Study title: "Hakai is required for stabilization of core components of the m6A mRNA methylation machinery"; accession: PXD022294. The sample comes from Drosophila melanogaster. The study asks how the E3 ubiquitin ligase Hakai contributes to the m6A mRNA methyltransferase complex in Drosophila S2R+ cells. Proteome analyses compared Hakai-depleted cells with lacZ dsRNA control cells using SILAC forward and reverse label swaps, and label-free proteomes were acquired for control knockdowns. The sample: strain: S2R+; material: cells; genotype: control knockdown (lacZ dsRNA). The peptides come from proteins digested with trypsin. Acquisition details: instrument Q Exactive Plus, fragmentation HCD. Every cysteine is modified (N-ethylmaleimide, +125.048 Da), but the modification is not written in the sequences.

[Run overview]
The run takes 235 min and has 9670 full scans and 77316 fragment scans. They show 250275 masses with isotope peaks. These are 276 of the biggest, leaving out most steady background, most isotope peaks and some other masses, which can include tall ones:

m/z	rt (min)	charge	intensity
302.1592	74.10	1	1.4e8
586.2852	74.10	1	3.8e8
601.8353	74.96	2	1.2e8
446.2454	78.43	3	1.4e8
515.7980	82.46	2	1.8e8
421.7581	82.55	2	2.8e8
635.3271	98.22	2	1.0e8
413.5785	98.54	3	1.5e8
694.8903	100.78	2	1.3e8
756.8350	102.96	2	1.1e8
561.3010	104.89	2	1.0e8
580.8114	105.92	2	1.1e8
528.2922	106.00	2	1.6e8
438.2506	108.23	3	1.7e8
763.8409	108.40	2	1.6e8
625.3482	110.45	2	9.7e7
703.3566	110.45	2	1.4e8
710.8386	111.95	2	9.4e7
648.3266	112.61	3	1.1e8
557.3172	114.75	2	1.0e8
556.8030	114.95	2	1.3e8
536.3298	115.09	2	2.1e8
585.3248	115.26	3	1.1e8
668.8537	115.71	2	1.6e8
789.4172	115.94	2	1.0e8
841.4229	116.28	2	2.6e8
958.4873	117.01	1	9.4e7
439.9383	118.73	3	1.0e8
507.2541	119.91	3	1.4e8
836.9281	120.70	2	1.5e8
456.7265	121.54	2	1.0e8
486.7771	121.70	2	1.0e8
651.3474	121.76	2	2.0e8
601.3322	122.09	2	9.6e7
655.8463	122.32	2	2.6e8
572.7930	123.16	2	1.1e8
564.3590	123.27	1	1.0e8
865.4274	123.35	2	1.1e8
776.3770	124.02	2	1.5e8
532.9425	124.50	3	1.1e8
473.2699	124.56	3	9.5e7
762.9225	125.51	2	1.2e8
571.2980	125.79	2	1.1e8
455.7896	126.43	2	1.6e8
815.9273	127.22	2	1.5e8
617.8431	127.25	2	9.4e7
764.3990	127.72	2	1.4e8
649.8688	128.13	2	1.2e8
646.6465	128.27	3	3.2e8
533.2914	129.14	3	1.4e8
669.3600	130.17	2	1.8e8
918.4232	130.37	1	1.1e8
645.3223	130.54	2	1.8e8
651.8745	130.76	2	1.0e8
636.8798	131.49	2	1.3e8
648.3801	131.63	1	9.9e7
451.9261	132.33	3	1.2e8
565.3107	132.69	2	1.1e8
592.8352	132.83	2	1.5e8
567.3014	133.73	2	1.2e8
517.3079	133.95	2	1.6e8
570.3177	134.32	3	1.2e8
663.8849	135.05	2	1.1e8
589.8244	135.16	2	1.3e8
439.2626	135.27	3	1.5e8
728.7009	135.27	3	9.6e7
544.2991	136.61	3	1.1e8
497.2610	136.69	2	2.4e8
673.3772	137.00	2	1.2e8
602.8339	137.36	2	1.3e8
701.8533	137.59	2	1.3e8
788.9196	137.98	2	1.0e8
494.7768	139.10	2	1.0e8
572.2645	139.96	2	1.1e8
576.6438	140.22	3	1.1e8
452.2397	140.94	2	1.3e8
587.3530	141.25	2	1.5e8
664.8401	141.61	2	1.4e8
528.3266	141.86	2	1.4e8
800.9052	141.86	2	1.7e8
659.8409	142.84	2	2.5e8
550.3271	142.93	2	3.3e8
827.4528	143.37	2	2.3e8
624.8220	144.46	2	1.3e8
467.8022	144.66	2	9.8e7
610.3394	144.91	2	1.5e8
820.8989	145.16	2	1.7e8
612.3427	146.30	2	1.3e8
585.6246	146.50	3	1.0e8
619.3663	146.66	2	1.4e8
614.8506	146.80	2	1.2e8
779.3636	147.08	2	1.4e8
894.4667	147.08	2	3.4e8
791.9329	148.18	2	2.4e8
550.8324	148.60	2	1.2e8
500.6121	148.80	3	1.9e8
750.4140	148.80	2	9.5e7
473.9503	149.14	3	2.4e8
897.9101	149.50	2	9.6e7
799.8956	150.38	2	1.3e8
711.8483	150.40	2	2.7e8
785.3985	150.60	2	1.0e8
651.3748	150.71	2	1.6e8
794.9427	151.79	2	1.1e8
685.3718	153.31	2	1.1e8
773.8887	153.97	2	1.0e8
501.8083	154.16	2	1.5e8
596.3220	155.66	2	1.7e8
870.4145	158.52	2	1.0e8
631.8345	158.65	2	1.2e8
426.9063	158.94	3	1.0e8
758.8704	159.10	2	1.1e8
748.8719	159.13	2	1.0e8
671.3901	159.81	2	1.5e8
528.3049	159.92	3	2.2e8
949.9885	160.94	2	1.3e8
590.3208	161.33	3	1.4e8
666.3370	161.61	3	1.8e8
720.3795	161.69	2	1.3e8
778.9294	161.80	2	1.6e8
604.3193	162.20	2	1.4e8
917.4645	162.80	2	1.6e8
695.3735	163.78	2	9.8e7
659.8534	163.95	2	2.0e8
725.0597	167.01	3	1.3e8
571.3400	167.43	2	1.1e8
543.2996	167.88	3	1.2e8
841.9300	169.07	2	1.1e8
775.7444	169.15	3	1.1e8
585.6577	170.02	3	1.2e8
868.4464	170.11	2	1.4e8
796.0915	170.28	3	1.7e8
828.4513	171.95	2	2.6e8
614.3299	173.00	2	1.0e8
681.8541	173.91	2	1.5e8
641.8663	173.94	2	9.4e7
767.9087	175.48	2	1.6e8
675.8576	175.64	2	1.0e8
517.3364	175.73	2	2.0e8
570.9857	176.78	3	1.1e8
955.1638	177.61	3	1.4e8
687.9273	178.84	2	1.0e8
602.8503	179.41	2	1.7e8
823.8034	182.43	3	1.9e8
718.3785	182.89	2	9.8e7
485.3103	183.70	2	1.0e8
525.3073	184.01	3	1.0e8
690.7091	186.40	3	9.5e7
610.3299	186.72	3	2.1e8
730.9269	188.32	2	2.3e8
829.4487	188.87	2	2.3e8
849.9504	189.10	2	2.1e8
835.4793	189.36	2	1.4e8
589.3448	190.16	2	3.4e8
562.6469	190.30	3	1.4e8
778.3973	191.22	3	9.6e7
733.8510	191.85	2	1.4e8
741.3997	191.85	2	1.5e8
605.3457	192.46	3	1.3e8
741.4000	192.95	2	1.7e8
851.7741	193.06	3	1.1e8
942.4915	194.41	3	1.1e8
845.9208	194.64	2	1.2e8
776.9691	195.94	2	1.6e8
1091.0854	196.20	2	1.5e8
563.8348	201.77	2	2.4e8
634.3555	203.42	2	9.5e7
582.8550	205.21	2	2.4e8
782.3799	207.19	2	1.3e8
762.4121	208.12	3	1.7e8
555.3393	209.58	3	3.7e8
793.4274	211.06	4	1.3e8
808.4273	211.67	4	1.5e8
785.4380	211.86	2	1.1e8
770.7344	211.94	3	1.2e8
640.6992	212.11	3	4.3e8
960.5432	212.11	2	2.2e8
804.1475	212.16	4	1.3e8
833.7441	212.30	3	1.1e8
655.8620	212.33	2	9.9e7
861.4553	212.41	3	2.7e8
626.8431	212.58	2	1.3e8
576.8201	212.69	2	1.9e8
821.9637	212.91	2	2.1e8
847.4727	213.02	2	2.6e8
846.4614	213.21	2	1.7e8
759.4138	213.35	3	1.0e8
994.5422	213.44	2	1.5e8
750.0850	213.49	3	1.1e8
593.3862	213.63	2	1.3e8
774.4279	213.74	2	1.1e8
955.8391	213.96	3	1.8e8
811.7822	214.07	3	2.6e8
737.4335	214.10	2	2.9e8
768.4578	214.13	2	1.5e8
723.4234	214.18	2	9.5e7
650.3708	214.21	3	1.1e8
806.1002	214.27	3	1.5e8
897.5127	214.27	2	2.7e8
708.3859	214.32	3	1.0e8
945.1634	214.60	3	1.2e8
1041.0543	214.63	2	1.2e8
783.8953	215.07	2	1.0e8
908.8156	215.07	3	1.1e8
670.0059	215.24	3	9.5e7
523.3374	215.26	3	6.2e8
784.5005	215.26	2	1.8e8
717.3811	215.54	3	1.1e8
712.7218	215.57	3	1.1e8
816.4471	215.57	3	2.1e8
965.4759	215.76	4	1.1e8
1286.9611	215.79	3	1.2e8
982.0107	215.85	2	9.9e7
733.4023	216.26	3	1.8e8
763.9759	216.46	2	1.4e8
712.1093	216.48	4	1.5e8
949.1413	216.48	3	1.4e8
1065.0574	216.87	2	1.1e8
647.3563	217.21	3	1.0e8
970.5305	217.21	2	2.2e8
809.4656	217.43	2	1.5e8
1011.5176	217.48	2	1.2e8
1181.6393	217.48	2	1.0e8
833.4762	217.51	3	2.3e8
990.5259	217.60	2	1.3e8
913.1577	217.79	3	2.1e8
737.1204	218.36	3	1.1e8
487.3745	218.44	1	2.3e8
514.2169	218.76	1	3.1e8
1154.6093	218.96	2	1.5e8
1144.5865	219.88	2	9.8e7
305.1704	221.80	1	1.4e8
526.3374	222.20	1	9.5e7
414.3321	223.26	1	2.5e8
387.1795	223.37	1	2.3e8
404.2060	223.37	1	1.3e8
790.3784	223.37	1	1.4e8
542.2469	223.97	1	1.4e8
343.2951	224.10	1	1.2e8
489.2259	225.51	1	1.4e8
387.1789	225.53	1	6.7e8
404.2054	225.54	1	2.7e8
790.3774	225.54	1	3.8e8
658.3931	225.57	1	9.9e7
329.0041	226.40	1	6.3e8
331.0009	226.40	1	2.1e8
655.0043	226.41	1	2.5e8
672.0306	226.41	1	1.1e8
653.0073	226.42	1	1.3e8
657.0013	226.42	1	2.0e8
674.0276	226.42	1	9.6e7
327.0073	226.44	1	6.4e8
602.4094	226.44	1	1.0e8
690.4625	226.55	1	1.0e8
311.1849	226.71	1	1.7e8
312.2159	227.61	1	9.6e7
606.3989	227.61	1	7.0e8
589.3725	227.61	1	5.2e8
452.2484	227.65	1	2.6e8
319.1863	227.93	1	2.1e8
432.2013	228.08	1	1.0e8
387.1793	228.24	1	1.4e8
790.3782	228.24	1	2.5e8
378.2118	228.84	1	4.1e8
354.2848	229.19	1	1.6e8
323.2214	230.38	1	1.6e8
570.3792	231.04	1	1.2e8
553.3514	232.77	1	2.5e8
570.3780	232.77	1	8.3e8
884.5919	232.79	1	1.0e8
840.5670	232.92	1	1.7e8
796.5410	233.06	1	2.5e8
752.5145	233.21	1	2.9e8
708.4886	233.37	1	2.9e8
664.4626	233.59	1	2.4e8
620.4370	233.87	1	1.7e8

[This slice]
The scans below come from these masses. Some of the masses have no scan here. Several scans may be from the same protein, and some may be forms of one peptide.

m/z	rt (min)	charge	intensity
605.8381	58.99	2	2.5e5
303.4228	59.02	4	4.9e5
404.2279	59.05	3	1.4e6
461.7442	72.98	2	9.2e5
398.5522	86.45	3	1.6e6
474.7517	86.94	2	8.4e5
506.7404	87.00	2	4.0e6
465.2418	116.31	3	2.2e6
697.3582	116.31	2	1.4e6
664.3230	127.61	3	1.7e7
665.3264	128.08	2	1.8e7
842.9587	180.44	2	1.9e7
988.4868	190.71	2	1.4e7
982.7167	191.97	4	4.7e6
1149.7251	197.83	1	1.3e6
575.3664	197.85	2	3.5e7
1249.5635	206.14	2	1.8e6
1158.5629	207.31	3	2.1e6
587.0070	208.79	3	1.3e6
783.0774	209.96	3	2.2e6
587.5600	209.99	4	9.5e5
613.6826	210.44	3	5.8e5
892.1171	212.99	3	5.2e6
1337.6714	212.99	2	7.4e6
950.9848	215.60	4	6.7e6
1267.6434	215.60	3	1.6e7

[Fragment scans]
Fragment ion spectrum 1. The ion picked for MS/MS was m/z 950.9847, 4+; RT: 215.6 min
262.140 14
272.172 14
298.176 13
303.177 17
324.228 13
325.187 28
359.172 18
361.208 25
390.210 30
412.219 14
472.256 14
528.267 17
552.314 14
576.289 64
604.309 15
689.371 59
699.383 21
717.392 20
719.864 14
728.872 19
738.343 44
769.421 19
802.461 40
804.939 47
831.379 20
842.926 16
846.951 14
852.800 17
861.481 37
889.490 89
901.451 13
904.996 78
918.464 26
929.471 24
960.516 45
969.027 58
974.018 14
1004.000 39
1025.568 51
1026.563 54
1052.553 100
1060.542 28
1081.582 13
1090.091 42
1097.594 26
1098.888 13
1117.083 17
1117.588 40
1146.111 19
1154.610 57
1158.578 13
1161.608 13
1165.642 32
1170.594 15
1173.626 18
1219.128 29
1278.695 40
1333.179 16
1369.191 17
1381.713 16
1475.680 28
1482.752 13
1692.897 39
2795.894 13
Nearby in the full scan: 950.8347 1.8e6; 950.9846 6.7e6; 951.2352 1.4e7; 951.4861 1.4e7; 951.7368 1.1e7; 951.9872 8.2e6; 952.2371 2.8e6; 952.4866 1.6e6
Assignments: {"y2 +DK": 262.140, "y3 +V": 361.208, "y7": 802.461, "y8 +S": 889.490, "y9 +H": 1026.563, "y10 +A": 1097.594, "y14^2+": 769.421, "y15^2+ +A": 804.939, "y16^2+ +L": 861.481, "y17^2+ +S": 904.996, "y18^2+ +Q": 969.027, "y19^2+ +L": 1025.568, "y20^2+ +E": 1090.091, "y21^2+ +E": 1154.610, "y22^2+ +E": 1219.128, "y24^2+ +NN": 1333.179, "b7": 604.309, "b8 +L": 717.392, "b11 +GSG": 918.464, "y18-17^2+": 960.516, "y20-17^2+": 1081.582, "b4-18": 359.172, "b5-18": 472.256, "b8-18": 699.383, "b16-18": 1475.680}
Likeliest peptide: AAFSLGGLGSGFANNEEELQSLAQQALAHSSQLIVDK
Confidence: 0.99
From: Multifunctional protein r (r, P05990)

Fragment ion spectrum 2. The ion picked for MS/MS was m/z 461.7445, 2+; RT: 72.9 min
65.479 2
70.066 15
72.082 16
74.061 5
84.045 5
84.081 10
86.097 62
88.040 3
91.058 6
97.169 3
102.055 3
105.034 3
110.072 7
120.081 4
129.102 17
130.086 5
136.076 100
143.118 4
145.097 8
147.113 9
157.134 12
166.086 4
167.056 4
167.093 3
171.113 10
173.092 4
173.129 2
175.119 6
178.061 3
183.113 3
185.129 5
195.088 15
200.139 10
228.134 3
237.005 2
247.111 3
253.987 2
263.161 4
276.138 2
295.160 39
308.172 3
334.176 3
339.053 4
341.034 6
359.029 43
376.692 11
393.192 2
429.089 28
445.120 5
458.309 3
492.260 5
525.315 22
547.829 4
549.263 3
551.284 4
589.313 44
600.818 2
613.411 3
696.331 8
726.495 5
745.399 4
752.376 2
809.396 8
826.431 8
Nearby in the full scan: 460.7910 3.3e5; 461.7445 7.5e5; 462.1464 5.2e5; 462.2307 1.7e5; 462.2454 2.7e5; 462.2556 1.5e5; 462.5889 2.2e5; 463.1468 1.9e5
Assignments: {"y1 +R": 175.119, "y3 +M[+15.9949]A": 393.192, "y4 +V": 492.260, "y5 +P": 589.313, "y5^2+": 295.160, "y6 +Y": 752.376, "y6^2+": 376.692, "y7 +G": 809.396, "b2 +LG": 171.113, "b3 +Y": 334.176, "y5-64": 525.315, "y5-64^2+": 263.161, "y7-64": 745.399, "a2": 143.118, "int(VM[+15.9949])": 247.111, "imm P": 70.066, "imm V": 72.082, "imm L/I": 86.097, "imm Y": 136.076}
Likeliest peptide: LGYPVM[+15.9949]AR
Confidence: 0.99
From: Multifunctional protein r (r, P05990)

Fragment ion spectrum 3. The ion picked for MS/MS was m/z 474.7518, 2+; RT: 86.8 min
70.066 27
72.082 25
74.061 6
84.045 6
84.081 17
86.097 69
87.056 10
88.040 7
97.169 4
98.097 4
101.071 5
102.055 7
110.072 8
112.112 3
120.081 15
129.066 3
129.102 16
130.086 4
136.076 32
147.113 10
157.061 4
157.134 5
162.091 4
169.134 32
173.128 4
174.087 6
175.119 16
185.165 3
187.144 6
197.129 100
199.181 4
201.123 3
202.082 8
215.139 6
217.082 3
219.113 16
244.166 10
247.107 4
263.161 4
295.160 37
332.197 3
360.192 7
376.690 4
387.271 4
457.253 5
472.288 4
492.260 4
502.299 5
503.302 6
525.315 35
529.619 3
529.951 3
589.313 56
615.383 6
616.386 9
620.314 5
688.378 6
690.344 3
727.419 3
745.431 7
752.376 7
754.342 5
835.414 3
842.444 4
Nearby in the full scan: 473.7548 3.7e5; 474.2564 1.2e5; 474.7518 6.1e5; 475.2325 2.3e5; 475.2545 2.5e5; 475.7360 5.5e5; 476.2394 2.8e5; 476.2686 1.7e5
Against scan 2, this peptide measures about 26.01 Da heavier. Shared peaks include that scan's y1, y4, y5, y5^2+, y6 and y6^2+. Moved by the same mass: scan 2's b2 to 197.129, b3 to 360.192.
Assignments: {"y1 +R": 175.119, "y4 +VM[+15.9949]A": 492.260, "y5 +P": 589.313, "y5^2+": 295.160, "y6 +Y": 752.376, "y6^2+": 376.690, "b2 +[+26.0157]-LG": 197.129, "b3 +Y": 360.192, "y5-64": 525.315, "y5-64^2+": 263.161, "y6-64": 688.378, "a1": 112.112, "a2": 169.134, "a3": 332.197, "imm P": 70.066, "imm V": 72.082, "imm L/I": 86.097, "imm Y": 136.076}
Likeliest peptide: [+26.0157]-LGYPVM[+15.9949]AR
Confidence: 0.70
From: Multifunctional protein r (r, P05990), if the peptide is right

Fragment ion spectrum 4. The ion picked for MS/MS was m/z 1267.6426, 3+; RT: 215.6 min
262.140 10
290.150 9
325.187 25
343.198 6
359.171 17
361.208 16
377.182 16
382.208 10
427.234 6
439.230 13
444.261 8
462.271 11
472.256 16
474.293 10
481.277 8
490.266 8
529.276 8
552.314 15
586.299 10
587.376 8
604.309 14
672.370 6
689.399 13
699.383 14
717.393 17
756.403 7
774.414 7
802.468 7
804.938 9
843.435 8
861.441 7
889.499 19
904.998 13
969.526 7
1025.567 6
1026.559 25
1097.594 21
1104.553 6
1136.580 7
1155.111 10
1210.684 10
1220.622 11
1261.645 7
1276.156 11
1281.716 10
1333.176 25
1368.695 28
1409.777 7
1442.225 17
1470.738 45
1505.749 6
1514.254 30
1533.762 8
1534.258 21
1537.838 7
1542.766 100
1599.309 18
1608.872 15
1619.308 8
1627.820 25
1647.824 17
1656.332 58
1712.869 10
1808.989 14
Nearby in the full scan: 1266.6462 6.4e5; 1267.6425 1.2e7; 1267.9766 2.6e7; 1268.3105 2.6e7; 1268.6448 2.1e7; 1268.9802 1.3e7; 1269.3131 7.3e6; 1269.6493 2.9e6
The same neutral mass as scan 1, at another charge and at about the same time. Shared peaks include scan 1's y7, y8, y9, y10, y15^2+, y17^2+, y19^2+ and y24^2+.
Assignments: {"y2 +DK": 262.140, "y3 +V": 361.208, "y4 +I": 474.293, "y5 +L": 587.376, "y7 +SQ": 802.468, "y8 +S": 889.499, "y9 +H": 1026.559, "y10 +A": 1097.594, "y11 +L": 1210.684, "y12 +A": 1281.716, "y13 +Q": 1409.777, "y14 +Q": 1537.838, "y15 +A": 1608.872, "y15^2+": 804.938, "y17 +SL": 1808.989, "y17^2+": 904.998, "y19^2+ +LQ": 1025.567, "y23^2+": 1276.156, "y24^2+ +N": 1333.176, "y25^2+ +A": 1368.695, "y26^2+ +F": 1442.225, "y27^2+ +G": 1470.738, "y28^2+ +S": 1514.254, "y29^2+ +G": 1542.766, "y30^2+ +L": 1599.309, "y31^2+ +G": 1627.820, "y32^2+ +G": 1656.332, "y33^2+ +L": 1712.869, "b3 +AAF": 290.150, "b4 +S": 377.182, "b5 +L": 490.266, "b7 +GG": 604.309, "b8 +L": 717.393, "b9 +G": 774.414, "b10 +S": 861.441, "b13 +GFA": 1136.580, "y3-18": 343.198, "y28-17^2+": 1505.749, "y29-18^2+": 1533.762, "y29-17^2+": 1534.258, "y31-17^2+": 1619.308, "y32-17^2+": 1647.824, "b4-18": 359.171, "b5-18": 472.256, "b6-18": 529.276, "b7-18": 586.299, "b8-18": 699.383, "b9-18": 756.403, "b10-18": 843.435, "a5": 462.271, "a8": 689.399, "precursor-18^3+": 1261.645}
Likeliest peptide: AAFSLGGLGSGFANNEEELQSLAQQALAHSSQLIVDK
Confidence: 0.99
From: Multifunctional protein r (r, P05990)

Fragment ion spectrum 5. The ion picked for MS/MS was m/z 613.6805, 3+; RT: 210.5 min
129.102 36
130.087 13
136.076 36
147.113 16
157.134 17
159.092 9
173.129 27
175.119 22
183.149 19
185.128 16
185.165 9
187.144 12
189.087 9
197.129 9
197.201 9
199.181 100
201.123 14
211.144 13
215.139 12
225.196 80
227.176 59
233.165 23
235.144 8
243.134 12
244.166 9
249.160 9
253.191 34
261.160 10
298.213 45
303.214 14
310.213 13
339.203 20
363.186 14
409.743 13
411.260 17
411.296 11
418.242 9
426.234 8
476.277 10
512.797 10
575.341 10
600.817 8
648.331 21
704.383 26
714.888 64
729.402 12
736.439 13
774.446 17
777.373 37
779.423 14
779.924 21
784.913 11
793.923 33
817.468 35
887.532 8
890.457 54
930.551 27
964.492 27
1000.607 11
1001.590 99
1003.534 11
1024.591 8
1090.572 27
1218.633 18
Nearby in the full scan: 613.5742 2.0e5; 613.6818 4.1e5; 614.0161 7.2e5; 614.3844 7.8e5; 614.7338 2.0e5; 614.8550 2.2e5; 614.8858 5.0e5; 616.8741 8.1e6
Assignments: {"y1 +K": 147.113, "y2 +R": 303.214, "y3 +D": 418.242, "y5 +TE": 648.331, "y6 +E": 777.373, "y7 +I": 890.457, "y8 +I": 1003.534, "y9 +S": 1090.572, "y10 +Q": 1218.633, "y12^2+ +PI": 714.888, "y14^2+ +GT": 793.923, "b2 +[+26.0157]-IL": 253.191, "b3 +G": 310.213, "b4 +T": 411.260, "y1-18": 129.102, "y1-17": 130.087, "y10-18^2+": 600.817, "y14-18^2+": 784.913, "a2": 225.196, "int(PIQ)": 339.203, "int(PIQS)": 426.234}
Likeliest peptide: [+26.0157]-ILGTPIQSIIETEDRK
Confidence: 0.85
From: Multifunctional protein r (r, P05990)

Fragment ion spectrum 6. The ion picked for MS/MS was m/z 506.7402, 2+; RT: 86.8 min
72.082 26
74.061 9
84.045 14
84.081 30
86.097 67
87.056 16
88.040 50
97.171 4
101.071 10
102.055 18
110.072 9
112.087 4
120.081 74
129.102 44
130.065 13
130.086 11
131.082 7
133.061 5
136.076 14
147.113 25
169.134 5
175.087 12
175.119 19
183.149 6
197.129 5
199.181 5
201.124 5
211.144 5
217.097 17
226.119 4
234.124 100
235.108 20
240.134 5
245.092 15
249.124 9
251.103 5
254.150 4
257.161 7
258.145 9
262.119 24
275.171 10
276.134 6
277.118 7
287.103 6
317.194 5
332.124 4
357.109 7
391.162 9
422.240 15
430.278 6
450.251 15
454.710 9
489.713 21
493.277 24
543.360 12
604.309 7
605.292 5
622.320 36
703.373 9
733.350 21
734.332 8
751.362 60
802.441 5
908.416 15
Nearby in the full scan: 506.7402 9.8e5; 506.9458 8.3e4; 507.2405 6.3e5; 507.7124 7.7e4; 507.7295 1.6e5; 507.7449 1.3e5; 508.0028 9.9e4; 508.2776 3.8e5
Assignments: {"y1 +K": 147.113, "y2 +Q": 275.171, "y3 +F": 422.240, "y4 +A": 493.277, "y5 +E": 622.320, "y6 +E": 751.362, "b2 +NF": 262.119, "b3 +E": 391.162, "y1-18": 129.102, "y1-17": 130.086, "y2-18": 257.161, "y2-17": 258.145, "y5-18": 604.309, "y5-17": 605.292, "y6-18": 733.350, "y6-17": 734.332, "b2-17": 245.092, "a1": 87.056, "a2": 234.124, "int(FE-28)": 249.124, "int(FQ)": 276.134, "int(FE)": 277.118, "imm E-18": 84.045, "imm K-17": 84.081, "imm Q": 101.071, "imm E": 102.055, "imm F": 120.081}
Likeliest peptide: NFEEAFQK
Confidence: 0.99
From: Multifunctional protein r (r, P05990)

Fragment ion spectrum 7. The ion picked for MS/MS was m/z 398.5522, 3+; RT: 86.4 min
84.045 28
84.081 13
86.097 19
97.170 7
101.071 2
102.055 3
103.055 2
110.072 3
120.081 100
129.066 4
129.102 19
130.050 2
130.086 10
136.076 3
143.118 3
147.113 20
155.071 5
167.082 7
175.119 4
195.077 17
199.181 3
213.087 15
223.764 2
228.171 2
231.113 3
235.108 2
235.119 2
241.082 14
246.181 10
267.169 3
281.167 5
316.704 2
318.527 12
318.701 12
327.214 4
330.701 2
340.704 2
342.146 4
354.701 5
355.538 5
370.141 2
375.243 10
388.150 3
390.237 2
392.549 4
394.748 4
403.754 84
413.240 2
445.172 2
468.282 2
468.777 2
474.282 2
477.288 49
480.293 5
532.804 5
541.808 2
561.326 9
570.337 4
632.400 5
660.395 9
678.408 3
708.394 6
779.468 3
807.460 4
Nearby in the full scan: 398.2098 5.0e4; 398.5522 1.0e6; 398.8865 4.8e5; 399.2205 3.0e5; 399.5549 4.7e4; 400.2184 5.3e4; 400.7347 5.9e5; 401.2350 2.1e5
Assignments: {"y1 +K": 147.113, "y2 +V": 246.181, "y4 +PH": 480.293, "y5^2+ +R": 318.701, "y6^2+ +I": 375.243, "y7^2+ +G": 403.754, "y8^2+ +F": 477.288, "y8^3+": 318.527, "y9^2+ +E": 541.808, "b2 +[-17.0265]-QE": 241.082, "b3 +F": 388.150, "b4 +G": 445.172, "y1-18": 129.102, "y1-17": 130.086, "y2-18": 228.171, "y8-17^2+": 468.777, "y9-18^2+": 532.804, "b3-18": 370.141, "a1": 84.045, "a2": 213.087, "precursor-18^3+": 392.549, "int(PH)": 235.119, "int(GIR)": 327.214, "int(FGIR)": 474.282, "imm K-17": 84.081, "imm L/I": 86.097, "imm Q": 101.071, "imm E": 102.055, "imm H": 110.072, "imm F": 120.081}
Likeliest peptide: [-17.0265]-QEFGIRPHVK
Confidence: 0.99
From: Multifunctional protein r (r, P05990)

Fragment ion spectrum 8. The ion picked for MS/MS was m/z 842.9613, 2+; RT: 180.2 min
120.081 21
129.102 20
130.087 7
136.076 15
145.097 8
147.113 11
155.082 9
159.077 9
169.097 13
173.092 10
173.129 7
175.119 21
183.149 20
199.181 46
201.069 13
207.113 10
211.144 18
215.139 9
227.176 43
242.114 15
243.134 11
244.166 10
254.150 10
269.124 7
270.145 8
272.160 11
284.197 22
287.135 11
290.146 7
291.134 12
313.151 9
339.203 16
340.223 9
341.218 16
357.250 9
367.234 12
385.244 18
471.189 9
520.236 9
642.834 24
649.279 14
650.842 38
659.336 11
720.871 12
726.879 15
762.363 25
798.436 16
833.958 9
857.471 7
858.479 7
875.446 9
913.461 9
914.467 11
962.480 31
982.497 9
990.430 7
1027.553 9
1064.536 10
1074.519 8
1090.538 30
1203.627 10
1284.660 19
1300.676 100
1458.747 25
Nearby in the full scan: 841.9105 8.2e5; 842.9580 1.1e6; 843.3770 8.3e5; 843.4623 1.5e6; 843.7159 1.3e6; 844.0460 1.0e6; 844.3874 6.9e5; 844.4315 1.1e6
Assignments: {"y1 +R": 175.119, "y2 +D": 290.146, "y4 +TE": 520.236, "y5 +E": 649.279, "y6 +I": 762.363, "y7 +I": 875.446, "y8 +S": 962.480, "y9 +Q": 1090.538, "y10 +I": 1203.627, "y11 +P": 1300.676, "y11^2+": 650.842, "y13 +GT": 1458.747, "b2 +IL": 227.176, "b3 +G": 284.197, "b4 +T": 385.244, "y13-18^2+": 720.871, "b4-18": 367.234, "a2": 199.181, "a4": 357.250, "precursor-18^2+": 833.958, "int(GT)": 159.077, "int(PI-28)": 183.149, "int(PI)": 211.144, "int(IE-28)": 215.139, "int(IE)": 243.134, "int(LGT-18)": 254.150, "int(LGT)": 272.160, "int(PIQ)": 339.203}
Likeliest peptide: ILGTPIQSIIETEDR
Confidence: 0.99
From: Multifunctional protein r (r, P05990)

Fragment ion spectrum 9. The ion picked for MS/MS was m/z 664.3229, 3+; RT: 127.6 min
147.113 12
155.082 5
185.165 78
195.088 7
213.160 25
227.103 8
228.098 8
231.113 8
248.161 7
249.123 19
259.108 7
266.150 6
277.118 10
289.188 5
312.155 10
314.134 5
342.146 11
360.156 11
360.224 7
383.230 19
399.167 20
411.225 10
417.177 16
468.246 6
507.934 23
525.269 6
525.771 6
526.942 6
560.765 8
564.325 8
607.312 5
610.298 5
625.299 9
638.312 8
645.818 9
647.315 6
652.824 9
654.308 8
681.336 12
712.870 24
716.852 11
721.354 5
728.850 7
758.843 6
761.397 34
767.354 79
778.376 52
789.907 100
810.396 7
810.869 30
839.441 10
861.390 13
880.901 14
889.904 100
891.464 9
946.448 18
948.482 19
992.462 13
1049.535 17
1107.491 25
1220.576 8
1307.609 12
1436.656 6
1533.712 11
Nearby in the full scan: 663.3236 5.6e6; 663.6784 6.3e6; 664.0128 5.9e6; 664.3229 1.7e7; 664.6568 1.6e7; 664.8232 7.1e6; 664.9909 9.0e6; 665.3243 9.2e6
Assignments: {"y1 +K": 147.113, "y4 +NRF": 564.325, "y7 +CAE": 992.462, "y8 +D": 1107.491, "y9 +I": 1220.576, "y10 +S": 1307.609, "y10^2+": 654.308, "y11 +E": 1436.656, "y12 +P": 1533.712, "y12^2+": 767.354, "y13^2+ +S": 810.869, "y14^2+ +T": 861.390, "y15^2+ +G": 889.904, "y16^2+ +L": 946.448, "b2 +VL": 213.160, "y12-17^2+": 758.843, "y15-18^2+": 880.901, "a2": 185.165, "int(PE)": 227.103, "int(SPE)": 314.134}
Likeliest peptide: VLGTSPESIDCAENRFK
Confidence: 0.99
From: Multifunctional protein r (r, P05990)

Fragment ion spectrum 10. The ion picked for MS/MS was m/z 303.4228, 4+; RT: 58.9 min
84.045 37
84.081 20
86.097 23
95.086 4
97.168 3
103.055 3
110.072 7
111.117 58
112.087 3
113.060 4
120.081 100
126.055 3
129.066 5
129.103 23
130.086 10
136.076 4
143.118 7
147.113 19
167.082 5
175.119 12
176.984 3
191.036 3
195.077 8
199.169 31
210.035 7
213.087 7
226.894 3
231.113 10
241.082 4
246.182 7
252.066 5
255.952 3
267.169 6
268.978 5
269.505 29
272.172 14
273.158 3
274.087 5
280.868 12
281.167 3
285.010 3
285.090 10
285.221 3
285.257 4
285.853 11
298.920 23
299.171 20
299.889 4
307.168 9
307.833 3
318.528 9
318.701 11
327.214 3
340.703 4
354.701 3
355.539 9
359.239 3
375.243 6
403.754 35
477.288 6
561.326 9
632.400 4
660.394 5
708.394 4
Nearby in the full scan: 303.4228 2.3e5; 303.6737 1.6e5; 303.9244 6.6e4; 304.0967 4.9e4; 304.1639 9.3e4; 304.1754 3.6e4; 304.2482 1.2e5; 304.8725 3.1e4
Relative to scan 7, this peptide measures about 17.03 Da heavier. The peaks in common include that scan's y1, y2, y5^2+, y6^2+, y7^2+, y8^2+ and y8^3+.
Assignments: {"y1 +K": 147.113, "y2 +V": 246.182, "y5^2+ +RPH": 318.701, "y6^2+ +I": 375.243, "y7^2+ +G": 403.754, "y7^3+": 269.505, "y8^2+ +F": 477.288, "y8^3+": 318.528, "y1-18": 129.103, "y1-17": 130.086, "b2-17": 241.082, "precursor-18^4+": 298.920, "int(GIR)": 327.214, "imm E-18": 84.045, "imm K-17": 84.081, "imm L/I": 86.097, "imm H": 110.072, "imm R-17": 112.087, "imm F": 120.081, "precursor-18^4+ iso1": 299.171}
Likeliest peptide: QEFGIRPHVK
Confidence: 0.99
From: Multifunctional protein r (r, P05990)

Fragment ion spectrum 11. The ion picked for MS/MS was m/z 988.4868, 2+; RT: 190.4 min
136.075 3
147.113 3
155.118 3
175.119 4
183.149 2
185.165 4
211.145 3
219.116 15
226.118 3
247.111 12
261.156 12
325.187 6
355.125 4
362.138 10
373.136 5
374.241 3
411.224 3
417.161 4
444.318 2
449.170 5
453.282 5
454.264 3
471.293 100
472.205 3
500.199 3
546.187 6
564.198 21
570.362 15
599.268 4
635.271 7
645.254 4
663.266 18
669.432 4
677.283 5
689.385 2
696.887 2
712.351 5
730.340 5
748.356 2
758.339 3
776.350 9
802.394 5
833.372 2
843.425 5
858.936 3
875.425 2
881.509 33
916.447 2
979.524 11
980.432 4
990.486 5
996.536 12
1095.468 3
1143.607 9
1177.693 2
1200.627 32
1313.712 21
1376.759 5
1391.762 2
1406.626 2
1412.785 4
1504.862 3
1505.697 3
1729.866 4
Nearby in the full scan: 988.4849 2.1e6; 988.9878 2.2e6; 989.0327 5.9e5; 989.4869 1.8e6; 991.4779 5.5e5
Assignments: {"y1 +K": 147.113, "y2 +N": 261.156, "y3 +L": 374.241, "y4 +P": 471.293, "y5 +V": 570.362, "y6 +V": 669.432, "y8 +PD": 881.509, "y9 +D": 996.536, "y10 +F": 1143.607, "y11 +G": 1200.627, "y12 +L": 1313.712, "y13 +V": 1412.785, "y16 +DSD": 1729.866, "b2 +M[+15.9949]V": 247.111, "b3 +D": 362.138, "b4 +S": 449.170, "b5 +D": 564.198, "b6 +V": 663.266, "b7 +L": 776.350, "b8 +G": 833.372, "b9 +F": 980.432, "b10 +D": 1095.468, "b13 +PDV": 1406.626, "b14 +V": 1505.697, "y4-18": 453.282, "y4-17": 454.264, "b5-64": 500.199, "b5-18": 546.187, "b6-64": 599.268, "b6-18": 645.254, "b7-64": 712.351, "b7-18": 758.339, "b9-64": 916.447, "a2": 219.116, "a6": 635.271, "a7": 748.356, "int(PL-28)": 183.149, "int(PL)": 211.145, "int(PLN)": 325.187, "int(PDVV)": 411.224, "int(VDSD)": 417.161}
Likeliest peptide: M[+15.9949]VDSDVLGFDPDVVPLNK
Confidence: 0.99
From: Multifunctional protein r (r, P05990)

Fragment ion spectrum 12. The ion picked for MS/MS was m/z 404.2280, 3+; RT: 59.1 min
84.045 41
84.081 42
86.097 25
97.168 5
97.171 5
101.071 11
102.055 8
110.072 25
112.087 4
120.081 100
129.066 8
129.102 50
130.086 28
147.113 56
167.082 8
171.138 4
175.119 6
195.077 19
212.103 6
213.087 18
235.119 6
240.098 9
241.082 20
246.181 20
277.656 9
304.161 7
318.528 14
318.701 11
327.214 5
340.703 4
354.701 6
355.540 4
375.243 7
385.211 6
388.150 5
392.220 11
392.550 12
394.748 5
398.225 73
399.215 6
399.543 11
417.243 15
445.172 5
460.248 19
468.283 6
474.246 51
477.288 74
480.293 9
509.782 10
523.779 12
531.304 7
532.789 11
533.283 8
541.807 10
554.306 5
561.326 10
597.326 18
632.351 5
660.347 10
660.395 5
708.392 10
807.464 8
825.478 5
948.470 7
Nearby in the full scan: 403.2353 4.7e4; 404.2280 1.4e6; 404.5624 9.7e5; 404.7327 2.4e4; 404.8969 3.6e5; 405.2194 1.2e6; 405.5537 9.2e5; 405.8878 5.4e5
Same neutral mass as scan 10, at another charge and at about the same time. Shared peaks include that scan's y1, y2, y5^2+, y6^2+, y8^2+ and y8^3+.
Assignments: {"y1 +K": 147.113, "y2 +V": 246.181, "y4 +PH": 480.293, "y5^2+ +R": 318.701, "y6^2+ +I": 375.243, "y8^2+ +FG": 477.288, "y8^3+": 318.528, "y9^2+ +E": 541.807, "b9^2+": 532.789, "y1-18": 129.102, "y1-17": 130.086, "b2-18": 240.098, "b2-17": 241.082, "b3-17": 388.150, "b4-17": 445.172, "b8-17": 948.470, "b8-18^2+": 474.246, "b9-18^2+": 523.779, "a1": 101.071, "precursor-18^3+": 398.225, "int(PH)": 235.119, "int(GIR)": 327.214, "imm E-18": 84.045, "imm K-17": 84.081, "imm L/I": 86.097, "imm E": 102.055, "imm H": 110.072, "imm R-17": 112.087, "imm F": 120.081}
Likeliest peptide: QEFGIRPHVK
Confidence: 0.99
From: Multifunctional protein r (r, P05990)
Probable co-eluting peptide: RLFNEHIER [z=3] - y1 175.119, y2 304.161, y3 417.243, b4 531.304, y4 554.306, b5 660.347

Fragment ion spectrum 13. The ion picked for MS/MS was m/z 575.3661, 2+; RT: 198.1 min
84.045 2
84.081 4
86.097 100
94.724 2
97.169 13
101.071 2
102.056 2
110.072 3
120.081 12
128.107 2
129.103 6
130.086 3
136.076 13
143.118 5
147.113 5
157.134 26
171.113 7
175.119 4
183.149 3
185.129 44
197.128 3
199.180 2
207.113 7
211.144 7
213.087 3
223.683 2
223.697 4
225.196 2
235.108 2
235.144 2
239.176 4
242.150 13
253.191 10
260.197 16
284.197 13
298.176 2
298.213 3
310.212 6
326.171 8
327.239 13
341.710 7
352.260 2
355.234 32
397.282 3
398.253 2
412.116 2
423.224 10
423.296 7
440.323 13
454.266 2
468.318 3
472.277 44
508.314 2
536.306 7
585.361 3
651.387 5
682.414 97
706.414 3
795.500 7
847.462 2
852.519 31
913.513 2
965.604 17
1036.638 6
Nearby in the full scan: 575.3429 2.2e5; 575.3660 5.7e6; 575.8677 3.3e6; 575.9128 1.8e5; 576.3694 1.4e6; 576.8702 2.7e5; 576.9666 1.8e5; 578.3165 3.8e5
Assignments: {"y1 +K": 147.113, "y2 +I": 260.197, "y4 +PD": 472.277, "y5 +L": 585.361, "y6 +P": 682.414, "y6^2+": 341.710, "y7 +L": 795.500, "y7^2+": 398.253, "y8 +G": 852.519, "y9 +L": 965.604, "y10 +A": 1036.638, "b2 +LA": 185.129, "b3 +L": 298.213, "b4 +G": 355.234, "b5 +L": 468.318, "y1-18": 129.103, "y1-17": 130.086, "y4-18": 454.266, "a2": 157.134, "a4": 327.239, "a5": 440.323, "int(LG-28)": 143.118, "int(LG)": 171.113, "int(LP-28)": 183.149, "int(LP)": 211.144, "int(PD)": 213.087, "int(ALG)": 242.150, "int(LGL)": 284.197, "int(LPD)": 326.171, "int(PLPD)": 423.224, "int(PLPDI)": 536.306, "imm K-17": 84.081, "imm L/I": 86.097}
Likeliest peptide: LALGLPLPDIK
Confidence: 0.99
From: Multifunctional protein r (r, P05990)

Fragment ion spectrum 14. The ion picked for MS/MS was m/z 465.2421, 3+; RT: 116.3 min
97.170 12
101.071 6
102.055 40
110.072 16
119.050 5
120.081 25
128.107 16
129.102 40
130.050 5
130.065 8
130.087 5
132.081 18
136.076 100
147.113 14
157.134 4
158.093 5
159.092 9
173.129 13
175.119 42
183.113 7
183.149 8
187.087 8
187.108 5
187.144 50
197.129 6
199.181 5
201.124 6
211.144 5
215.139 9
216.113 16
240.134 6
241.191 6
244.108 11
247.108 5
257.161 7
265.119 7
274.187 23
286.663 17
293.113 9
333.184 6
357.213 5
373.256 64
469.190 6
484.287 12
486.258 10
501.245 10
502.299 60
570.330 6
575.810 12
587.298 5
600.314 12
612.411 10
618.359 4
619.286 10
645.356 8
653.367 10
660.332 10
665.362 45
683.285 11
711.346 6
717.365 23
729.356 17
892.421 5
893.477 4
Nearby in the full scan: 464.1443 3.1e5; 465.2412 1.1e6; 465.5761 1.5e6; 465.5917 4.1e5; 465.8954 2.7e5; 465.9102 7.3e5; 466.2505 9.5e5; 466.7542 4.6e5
Assignments: {"y1 +R": 175.119, "y2 +V": 274.187, "y3 +V": 373.256, "y4 +E": 502.299, "y5 +Y": 665.362, "y5^2+": 333.184, "y7 +VE": 893.477, "y9^2+ +KE": 575.810, "b2 +GW": 244.108, "b4 +KE": 501.245, "b5 +V": 600.314, "b6 +E": 729.356, "b7 +Y": 892.421, "y1-17": 158.093, "y2-17": 257.161, "y4-18": 484.287, "y10-17^2+": 660.332, "b6-18": 711.346, "a2": 216.113, "int(EY-28)": 265.119, "int(EY)": 293.113, "int(KEV)": 357.213, "int(KEVE)": 486.258, "imm E": 102.055, "imm Y": 136.076, "imm W": 159.092}
Likeliest peptide: GWKEVEYEVVR
Confidence: 0.99
From: Multifunctional protein r (r, P05990)

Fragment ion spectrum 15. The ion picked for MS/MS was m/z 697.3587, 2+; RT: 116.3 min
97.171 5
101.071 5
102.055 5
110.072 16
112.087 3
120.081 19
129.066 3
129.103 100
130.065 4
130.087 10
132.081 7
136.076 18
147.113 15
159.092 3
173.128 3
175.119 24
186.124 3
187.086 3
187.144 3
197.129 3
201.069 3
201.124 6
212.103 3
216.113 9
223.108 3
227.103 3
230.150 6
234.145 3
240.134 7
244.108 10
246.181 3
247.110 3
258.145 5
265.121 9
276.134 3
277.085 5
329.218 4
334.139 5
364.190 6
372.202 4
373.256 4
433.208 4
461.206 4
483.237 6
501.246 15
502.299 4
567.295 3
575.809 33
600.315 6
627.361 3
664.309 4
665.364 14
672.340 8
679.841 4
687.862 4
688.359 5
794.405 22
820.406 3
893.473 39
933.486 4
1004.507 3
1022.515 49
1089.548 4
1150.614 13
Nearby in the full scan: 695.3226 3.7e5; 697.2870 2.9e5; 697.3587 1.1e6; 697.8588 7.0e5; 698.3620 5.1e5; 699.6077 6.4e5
Same neutral mass as scan 14, in a different charge state and at about the same time. Shared peaks include scan 14's b4, b5, y1, y3, y4, y5, y7 and y9^2+.
Assignments: {"y1 +R": 175.119, "y3 +VV": 373.256, "y4 +E": 502.299, "y5 +Y": 665.364, "y6 +E": 794.405, "y7 +V": 893.473, "y8 +E": 1022.515, "y9 +K": 1150.614, "y9^2+": 575.809, "b2 +GW": 244.108, "b3 +K": 372.202, "b4 +E": 501.246, "b5 +V": 600.315, "y8-18": 1004.507, "y9-17^2+": 567.295, "b4-18": 483.237, "a2": 216.113, "precursor-18^2+": 688.359, "int(KE-28)": 230.150, "int(KE-18)": 240.134, "int(KE)": 258.145, "imm E": 102.055, "imm R-17": 112.087, "imm Y": 136.076, "imm W": 159.092}
Likeliest peptide: GWKEVEYEVVR
Confidence: 0.99
From: Multifunctional protein r (r, P05990)

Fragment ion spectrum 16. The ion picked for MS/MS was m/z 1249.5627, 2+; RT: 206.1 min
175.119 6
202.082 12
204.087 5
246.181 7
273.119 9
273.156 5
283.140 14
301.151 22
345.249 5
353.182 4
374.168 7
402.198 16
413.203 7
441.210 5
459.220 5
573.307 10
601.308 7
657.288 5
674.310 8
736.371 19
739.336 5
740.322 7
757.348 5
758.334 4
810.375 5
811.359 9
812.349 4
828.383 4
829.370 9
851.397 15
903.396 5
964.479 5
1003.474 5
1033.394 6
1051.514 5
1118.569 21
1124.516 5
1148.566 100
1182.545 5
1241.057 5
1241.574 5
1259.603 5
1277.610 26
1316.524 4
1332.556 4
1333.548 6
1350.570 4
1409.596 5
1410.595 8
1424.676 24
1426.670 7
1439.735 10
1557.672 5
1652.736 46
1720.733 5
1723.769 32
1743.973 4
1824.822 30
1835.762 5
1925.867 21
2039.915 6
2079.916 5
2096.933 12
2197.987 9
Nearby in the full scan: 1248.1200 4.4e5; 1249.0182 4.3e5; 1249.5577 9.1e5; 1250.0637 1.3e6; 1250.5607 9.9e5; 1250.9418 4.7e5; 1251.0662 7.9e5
Assignments: {"y2 +VK": 246.181, "y3 +V": 345.249, "y4 +C": 573.307, "y5 +Y": 736.371, "y6 +D": 851.397, "y7 +L": 964.479, "y8 +S": 1051.514, "y9 +P": 1148.566, "y10 +E": 1277.610, "y11 +F": 1424.676, "y12 +C": 1652.736, "y13 +A": 1723.769, "y14 +T": 1824.822, "y15 +T": 1925.867, "y16 +N": 2039.915, "y17 +G": 2096.933, "y18 +T": 2197.987, "b2 +NS": 202.082, "b3 +V": 301.151, "b4 +T": 402.198, "b5 +G": 459.220, "b7 +NT": 674.310, "b12": 1350.570, "y10-18": 1259.603, "y17-17": 2079.916, "b3-18": 283.140, "b5-18": 441.210, "b7-17": 657.288, "b8-18": 757.348, "b8-17": 758.334, "b9-18": 828.383, "b9-17": 829.370, "b12-18": 1332.556, "b12-17": 1333.548, "a3": 273.156, "precursor-17^2+": 1241.057, "int(TGN)": 273.119, "int(TGNT)": 374.168, "int(PSLD)": 413.203}
Likeliest peptide: NSVTGNTTACFEPSLDYCVVK
Confidence: 0.99
From: Multifunctional protein r (r, P05990)

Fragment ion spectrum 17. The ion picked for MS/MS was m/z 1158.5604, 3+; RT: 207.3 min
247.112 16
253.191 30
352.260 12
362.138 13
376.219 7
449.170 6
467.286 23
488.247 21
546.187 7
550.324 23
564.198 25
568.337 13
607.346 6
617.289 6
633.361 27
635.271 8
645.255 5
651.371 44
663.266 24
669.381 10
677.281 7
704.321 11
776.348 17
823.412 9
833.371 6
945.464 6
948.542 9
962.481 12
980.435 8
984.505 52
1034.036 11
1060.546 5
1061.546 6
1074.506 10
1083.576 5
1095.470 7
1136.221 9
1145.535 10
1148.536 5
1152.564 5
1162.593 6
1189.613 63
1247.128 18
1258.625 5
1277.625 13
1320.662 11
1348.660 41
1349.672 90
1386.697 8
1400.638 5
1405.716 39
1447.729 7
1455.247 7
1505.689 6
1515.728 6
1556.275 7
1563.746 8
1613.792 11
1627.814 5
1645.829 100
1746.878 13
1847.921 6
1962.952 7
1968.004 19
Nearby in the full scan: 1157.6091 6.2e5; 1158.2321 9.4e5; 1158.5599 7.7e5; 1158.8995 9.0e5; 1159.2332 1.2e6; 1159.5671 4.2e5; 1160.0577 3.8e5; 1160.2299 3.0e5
Assignments: {"y4": 488.247, "y5 +E": 617.289, "y6 +S": 704.321, "y8 +QL": 945.464, "y9 +E": 1074.506, "y10 +A": 1145.535, "y11 +L": 1258.625, "y12 +Q": 1386.697, "y13 +E": 1515.728, "y17": 1968.004, "y17^2+": 984.505, "y18^2+ +V": 1034.036, "y19^2+ +V": 1083.576, "y21^2+ +PD": 1189.613, "y22^2+ +D": 1247.128, "y23^2+ +F": 1320.662, "y25^2+ +LG": 1405.716, "y26^2+ +V": 1455.247, "y28^2+ +SD": 1556.275, "y29^2+ +D": 1613.792, "b2 +M[+15.9949]V": 247.112, "b3 +D": 362.138, "b4 +S": 449.170, "b5 +D": 564.198, "b6 +V": 663.266, "b7 +L": 776.348, "b8 +G": 833.371, "b9 +F": 980.435, "b10 +D": 1095.470, "b14": 1505.689, "b5-18": 546.187, "b6-18": 645.255, "a6": 635.271, "precursor-17^3+": 1152.564}
Likeliest peptide: M[+15.9949]VDSDVLGFDPDVVPLNKEQLAEQLSEPTDR selected as M+1
Confidence: 0.99
From: Multifunctional protein r (r, P05990)

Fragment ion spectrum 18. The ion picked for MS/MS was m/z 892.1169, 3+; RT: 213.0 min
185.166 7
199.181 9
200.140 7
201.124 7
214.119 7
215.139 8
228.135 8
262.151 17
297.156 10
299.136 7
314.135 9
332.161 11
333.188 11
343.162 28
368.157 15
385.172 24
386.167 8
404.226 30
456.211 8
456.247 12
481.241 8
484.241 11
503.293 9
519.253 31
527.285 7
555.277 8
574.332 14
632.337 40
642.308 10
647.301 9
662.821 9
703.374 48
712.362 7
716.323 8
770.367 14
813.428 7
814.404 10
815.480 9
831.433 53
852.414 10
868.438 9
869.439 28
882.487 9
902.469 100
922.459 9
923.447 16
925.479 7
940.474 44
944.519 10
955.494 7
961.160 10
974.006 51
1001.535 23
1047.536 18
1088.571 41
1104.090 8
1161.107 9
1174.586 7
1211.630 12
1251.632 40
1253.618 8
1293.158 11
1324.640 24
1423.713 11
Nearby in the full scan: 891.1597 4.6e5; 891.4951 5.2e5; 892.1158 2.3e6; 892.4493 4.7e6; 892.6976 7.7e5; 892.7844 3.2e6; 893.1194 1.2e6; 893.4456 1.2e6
Assignments: {"y2 +SR": 262.151, "y3 +A": 333.188, "y4 +A": 404.226, "y5 +D": 519.253, "y6 +L": 632.337, "y7 +A": 703.374, "y8 +Q": 831.433, "y9 +A": 902.469, "y10 +V": 1001.535, "y11 +S": 1088.571, "y12 +Y": 1251.632, "b2 +VN": 214.119, "b3 +E": 343.162, "b4 +I": 456.247, "b6 +GE": 642.308, "b7 +Q": 770.367, "b8 +V": 869.439, "b9 +A": 940.474, "b13": 1324.640, "b14 +V": 1423.713, "y8-18": 813.428, "y8-17": 814.404, "b8-17": 852.414, "b9-18": 922.459, "b9-17": 923.447, "int(QV-28)": 200.140, "int(QV)": 228.135, "int(PSE)": 314.135, "int(APSE)": 385.172, "int(PSEAV)": 484.241, "int(PSEAVY)": 647.301}
Likeliest peptide: VNEIGEQVAPSEAVYSVAQALDAASR
Confidence: 0.99
From: Multifunctional protein r (r, P05990)

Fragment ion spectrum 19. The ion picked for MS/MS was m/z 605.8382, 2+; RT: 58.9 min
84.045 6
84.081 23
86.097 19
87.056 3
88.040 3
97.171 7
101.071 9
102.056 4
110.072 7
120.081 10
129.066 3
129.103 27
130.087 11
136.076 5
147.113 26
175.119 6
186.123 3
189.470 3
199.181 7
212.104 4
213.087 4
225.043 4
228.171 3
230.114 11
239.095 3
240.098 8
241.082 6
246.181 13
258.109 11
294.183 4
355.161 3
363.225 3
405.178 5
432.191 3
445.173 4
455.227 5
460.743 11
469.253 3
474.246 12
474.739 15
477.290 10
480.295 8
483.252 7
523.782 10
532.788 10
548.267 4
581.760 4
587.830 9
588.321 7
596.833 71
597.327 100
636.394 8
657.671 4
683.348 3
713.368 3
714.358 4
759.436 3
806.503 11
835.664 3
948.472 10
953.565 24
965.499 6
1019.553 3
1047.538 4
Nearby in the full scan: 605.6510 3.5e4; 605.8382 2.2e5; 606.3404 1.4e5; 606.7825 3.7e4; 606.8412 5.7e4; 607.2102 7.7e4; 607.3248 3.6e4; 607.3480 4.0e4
The same neutral mass as scan 10, in a different charge state and at about the same time. Shared peaks include scan 10's y1, y2 and y8^2+.
Assignments: {"y1 +K": 147.113, "y2 +V": 246.181, "y4 +PH": 480.295, "y5 +R": 636.394, "y7 +GI": 806.503, "y8 +F": 953.565, "y8^2+": 477.290, "b2 +QE": 258.109, "b3 +F": 405.178, "b8": 965.499, "b8^2+": 483.252, "b9^2+ +V": 532.788, "y1-18": 129.103, "y1-17": 130.087, "y2-18": 228.171, "b2-18": 240.098, "b2-17": 241.082, "b4-17": 445.173, "b6-18": 713.368, "b6-17": 714.358, "b8-17": 948.472, "b8-18^2+": 474.246, "b8-17^2+": 474.739, "b9-17": 1047.538, "b9-18^2+": 523.782, "a1": 101.071, "a2": 230.114, "precursor-18^2+": 596.833, "precursor-17^2+": 597.327, "imm E-18": 84.045, "imm K-17": 84.081, "imm L/I": 86.097, "imm E": 102.056, "imm H": 110.072, "imm F": 120.081}
Likeliest peptide: QEFGIRPHVK
Confidence: 0.99
From: Multifunctional protein r (r, P05990)

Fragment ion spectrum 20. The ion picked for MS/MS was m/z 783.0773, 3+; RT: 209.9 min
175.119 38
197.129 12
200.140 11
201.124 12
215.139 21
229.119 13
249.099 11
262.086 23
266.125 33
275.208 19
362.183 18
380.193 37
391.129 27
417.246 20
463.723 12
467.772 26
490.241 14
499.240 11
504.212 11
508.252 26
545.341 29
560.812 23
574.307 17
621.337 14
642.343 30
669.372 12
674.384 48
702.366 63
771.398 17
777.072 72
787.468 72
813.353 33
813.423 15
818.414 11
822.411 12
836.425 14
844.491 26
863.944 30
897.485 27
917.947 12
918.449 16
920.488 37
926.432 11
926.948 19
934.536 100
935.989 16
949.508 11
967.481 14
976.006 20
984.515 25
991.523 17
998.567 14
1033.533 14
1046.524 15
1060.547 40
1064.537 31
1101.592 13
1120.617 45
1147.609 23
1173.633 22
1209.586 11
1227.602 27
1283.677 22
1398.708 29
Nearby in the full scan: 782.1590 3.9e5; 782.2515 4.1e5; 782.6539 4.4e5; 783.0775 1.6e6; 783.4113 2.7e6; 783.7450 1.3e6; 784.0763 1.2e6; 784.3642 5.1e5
Assignments: {"y1 +R": 175.119, "y3 +LE": 417.246, "y4 +K": 545.341, "y5 +E": 674.384, "y6 +L": 787.468, "y7 +F": 934.536, "y7^2+": 467.772, "y8 +W": 1120.617, "y8^2+": 560.812, "y9 +Y": 1283.677, "y9^2+": 642.343, "y10 +D": 1398.708, "y12^2+ +NI": 813.423, "y13^2+ +T": 863.944, "y14^2+ +L": 920.488, "y15^2+ +Q": 984.515, "y16^3+ +H": 702.366, "b3 +ELH": 380.193, "b4 +Q": 508.252, "b5 +L": 621.337, "b7 +TN": 836.425, "b8 +I": 949.508, "b9 +D": 1064.537, "b10 +Y": 1227.602, "y15-17^2+": 976.006, "b3-18": 362.183, "b4-18": 490.241, "b7-18": 818.414, "b9-18": 1046.524, "b10-18": 1209.586, "a2": 215.139, "precursor-18^3+": 777.072, "int(ID-28)": 201.124, "int(ID)": 229.119}
Likeliest peptide: ELHQLTNIDYWFLEKLER
Confidence: 0.99
From: Multifunctional protein r (r, P05990)
Probable co-eluting peptide: HQAFEAELAANADRIQSVLAM[+15.9949]GGNLIDKK [z=4] - b2 266.125, y2 275.208, b7 813.353, y8 844.491, b8 926.432, y9 991.523

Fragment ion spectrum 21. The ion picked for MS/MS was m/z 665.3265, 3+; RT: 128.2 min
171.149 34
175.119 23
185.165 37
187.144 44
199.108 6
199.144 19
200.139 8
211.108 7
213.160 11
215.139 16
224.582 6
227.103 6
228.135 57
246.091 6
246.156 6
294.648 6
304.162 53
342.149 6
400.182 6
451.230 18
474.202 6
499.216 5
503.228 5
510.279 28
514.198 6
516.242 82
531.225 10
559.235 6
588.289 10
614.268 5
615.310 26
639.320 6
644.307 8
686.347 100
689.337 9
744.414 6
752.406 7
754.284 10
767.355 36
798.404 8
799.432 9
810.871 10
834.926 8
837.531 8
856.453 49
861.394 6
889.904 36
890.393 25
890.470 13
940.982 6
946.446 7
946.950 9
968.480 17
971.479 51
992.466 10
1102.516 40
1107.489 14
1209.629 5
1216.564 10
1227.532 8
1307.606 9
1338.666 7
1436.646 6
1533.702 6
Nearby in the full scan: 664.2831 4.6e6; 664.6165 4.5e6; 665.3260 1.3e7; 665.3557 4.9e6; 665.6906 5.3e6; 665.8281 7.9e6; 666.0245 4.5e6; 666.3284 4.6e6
Assignments: {"y7": 992.466, "y8 +D": 1107.489, "y10 +SI": 1307.606, "y11 +E": 1436.646, "y12 +P": 1533.702, "y12^2+": 767.355, "y13^2+ +S": 810.871, "y14^2+ +T": 861.394, "y15^2+ +G": 889.904, "y16^2+ +L": 946.446, "b2 +VL": 213.160, "a2": 185.165, "y16^2+ iso1": 946.950}
Likeliest peptide: VLGTSPESIDCAENRFK selected as M+3
Confidence: 0.99
From: Multifunctional protein r (r, P05990)

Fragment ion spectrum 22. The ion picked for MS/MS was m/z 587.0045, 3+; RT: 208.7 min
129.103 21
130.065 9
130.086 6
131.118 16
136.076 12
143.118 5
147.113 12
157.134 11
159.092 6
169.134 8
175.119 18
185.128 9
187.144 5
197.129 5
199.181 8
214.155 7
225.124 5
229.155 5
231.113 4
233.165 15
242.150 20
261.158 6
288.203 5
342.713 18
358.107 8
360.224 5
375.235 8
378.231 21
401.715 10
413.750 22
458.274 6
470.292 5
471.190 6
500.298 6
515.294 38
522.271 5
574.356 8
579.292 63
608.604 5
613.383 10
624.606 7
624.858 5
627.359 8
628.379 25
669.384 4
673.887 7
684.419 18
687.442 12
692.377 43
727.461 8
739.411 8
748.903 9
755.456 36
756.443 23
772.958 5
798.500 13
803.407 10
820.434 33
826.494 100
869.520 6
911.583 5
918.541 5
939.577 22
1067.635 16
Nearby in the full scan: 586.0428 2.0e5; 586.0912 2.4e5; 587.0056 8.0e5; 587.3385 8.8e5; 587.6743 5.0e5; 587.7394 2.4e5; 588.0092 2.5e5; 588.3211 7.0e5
Assignments: {"y1 +R": 175.119, "y2 +L": 288.203, "y3 +S": 375.235, "y4 +M[+15.9949]": 522.271, "y5 +G": 579.292, "y6 +L": 692.377, "y7 +Q": 820.434, "b4": 500.298, "b5 +I": 613.383, "b6 +A": 684.419, "b6^2+": 342.713, "b7 +A": 755.456, "b7^2+": 378.231, "b8 +A": 826.494, "b8^2+": 413.750, "b9 +L": 939.577, "b9^2+": 470.292, "b10 +Q": 1067.635, "y4-64": 458.274, "y5-64": 515.294, "y6-64": 628.379, "y7-17": 803.407, "y7-18^2+": 401.715, "y8-64": 869.520, "a7": 727.461, "a8": 798.500, "a9": 911.583, "int(IA-28)": 157.134, "int(IA)": 185.128, "int(LQ-28)": 214.155, "int(LQ)": 242.150}
Likeliest peptide: RPFVIAAALQLGM[+15.9949]SLR
Confidence: 0.99
From: Multifunctional protein r (r, P05990)

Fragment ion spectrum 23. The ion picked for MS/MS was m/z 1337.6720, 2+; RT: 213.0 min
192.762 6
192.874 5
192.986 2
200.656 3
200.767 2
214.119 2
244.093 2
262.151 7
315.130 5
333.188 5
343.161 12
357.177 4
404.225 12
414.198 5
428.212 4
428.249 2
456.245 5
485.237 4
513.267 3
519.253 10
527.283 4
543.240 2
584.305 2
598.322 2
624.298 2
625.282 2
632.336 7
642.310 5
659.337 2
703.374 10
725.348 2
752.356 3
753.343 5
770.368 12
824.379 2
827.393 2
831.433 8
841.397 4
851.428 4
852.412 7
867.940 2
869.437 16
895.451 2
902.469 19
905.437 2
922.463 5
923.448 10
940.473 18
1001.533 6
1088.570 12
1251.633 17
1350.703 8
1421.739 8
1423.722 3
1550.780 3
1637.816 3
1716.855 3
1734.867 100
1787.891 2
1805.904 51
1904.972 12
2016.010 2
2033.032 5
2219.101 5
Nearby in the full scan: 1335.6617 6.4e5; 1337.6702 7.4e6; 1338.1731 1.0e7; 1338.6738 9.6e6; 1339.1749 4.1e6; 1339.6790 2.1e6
Same neutral mass as scan 18, in a different charge state and at about the same time. Shared peaks include that scan's y5, y6, y7, y8, y9, y10, y11 and y12.
Assignments: {"y2 +SR": 262.151, "y3 +A": 333.188, "y4 +A": 404.225, "y5 +D": 519.253, "y6 +L": 632.336, "y7 +A": 703.374, "y8 +Q": 831.433, "y9 +A": 902.469, "y10 +V": 1001.533, "y11 +S": 1088.570, "y12 +Y": 1251.633, "y13 +V": 1350.703, "y14 +A": 1421.739, "y15 +E": 1550.780, "y16 +S": 1637.816, "y17 +P": 1734.867, "y17^2+": 867.940, "y18 +A": 1805.904, "y19 +V": 1904.972, "y20 +Q": 2033.032, "y22 +GE": 2219.101, "b2 +VN": 214.119, "b3 +E": 343.161, "b4 +I": 456.245, "b5 +G": 513.267, "b6 +E": 642.310, "b7 +Q": 770.368, "b8 +V": 869.437, "b9 +A": 940.473, "y17-18": 1716.855, "y18-18": 1787.891, "y20-17": 2016.010, "b6-18": 624.298, "b6-17": 625.282, "b7-18": 752.356, "b7-17": 753.343, "b8-18": 851.428, "b8-17": 852.412, "b9-18": 922.463, "b9-17": 923.448, "a4": 428.249, "int(NE)": 244.093, "int(GEQ)": 315.130, "int(NEI)": 357.177, "int(NEIG)": 414.198, "int(IGEQ)": 428.212}
Likeliest peptide: VNEIGEQVAPSEAVYSVAQALDAASR
Confidence: 0.99
From: Multifunctional protein r (r, P05990)

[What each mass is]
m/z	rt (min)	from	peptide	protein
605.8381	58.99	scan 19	QEFGIRPHVK	r
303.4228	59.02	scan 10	QEFGIRPHVK	r
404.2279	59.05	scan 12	QEFGIRPHVK	r
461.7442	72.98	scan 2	LGYPVM[+15.9949]AR	r
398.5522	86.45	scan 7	[-17.0265]-QEFGIRPHVK	r
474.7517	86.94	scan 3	[+26.0157]-LGYPVM[+15.9949]AR (uncertain)	r, if the peptide is right
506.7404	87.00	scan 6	NFEEAFQK	r
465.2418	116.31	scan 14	GWKEVEYEVVR	r
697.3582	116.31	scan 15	GWKEVEYEVVR	r
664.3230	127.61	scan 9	VLGTSPESIDCAENRFK	r
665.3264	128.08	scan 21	VLGTSPESIDCAENRFK selected as M+3	r
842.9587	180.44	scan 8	ILGTPIQSIIETEDR	r
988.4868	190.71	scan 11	M[+15.9949]VDSDVLGFDPDVVPLNK	r
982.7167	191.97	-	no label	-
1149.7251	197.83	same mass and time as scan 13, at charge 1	LALGLPLPDIK	r
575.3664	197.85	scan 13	LALGLPLPDIK	r
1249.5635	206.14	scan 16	NSVTGNTTACFEPSLDYCVVK	r
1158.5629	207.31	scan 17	M[+15.9949]VDSDVLGFDPDVVPLNKEQLAEQLSEPTDR selected as M+1	r
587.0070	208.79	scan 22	RPFVIAAALQLGM[+15.9949]SLR	r
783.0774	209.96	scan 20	ELHQLTNIDYWFLEKLER	r
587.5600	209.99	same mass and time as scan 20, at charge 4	ELHQLTNIDYWFLEKLER	r
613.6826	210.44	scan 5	[+26.0157]-ILGTPIQSIIETEDRK	r
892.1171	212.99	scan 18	VNEIGEQVAPSEAVYSVAQALDAASR	r
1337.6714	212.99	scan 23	VNEIGEQVAPSEAVYSVAQALDAASR	r
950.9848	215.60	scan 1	AAFSLGGLGSGFANNEEELQSLAQQALAHSSQLIVDK	r
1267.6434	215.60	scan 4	AAFSLGGLGSGFANNEEELQSLAQQALAHSSQLIVDK	r

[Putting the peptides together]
- Scans 1, 2, 4, 5, 6, 7, 8, 9, 10, 11, 12, 13, 14, 15, 16, 17, 18, 19, 20, 21, 22 and 23: 15 peptides of Multifunctional protein r (r, P05990). These scans cover residues 511-526, 532-602, 606-616, 719-750, 782-789, 793-857, 906-915 and 1048-1064 of its 2224 residues. Scan 3 may belong here too.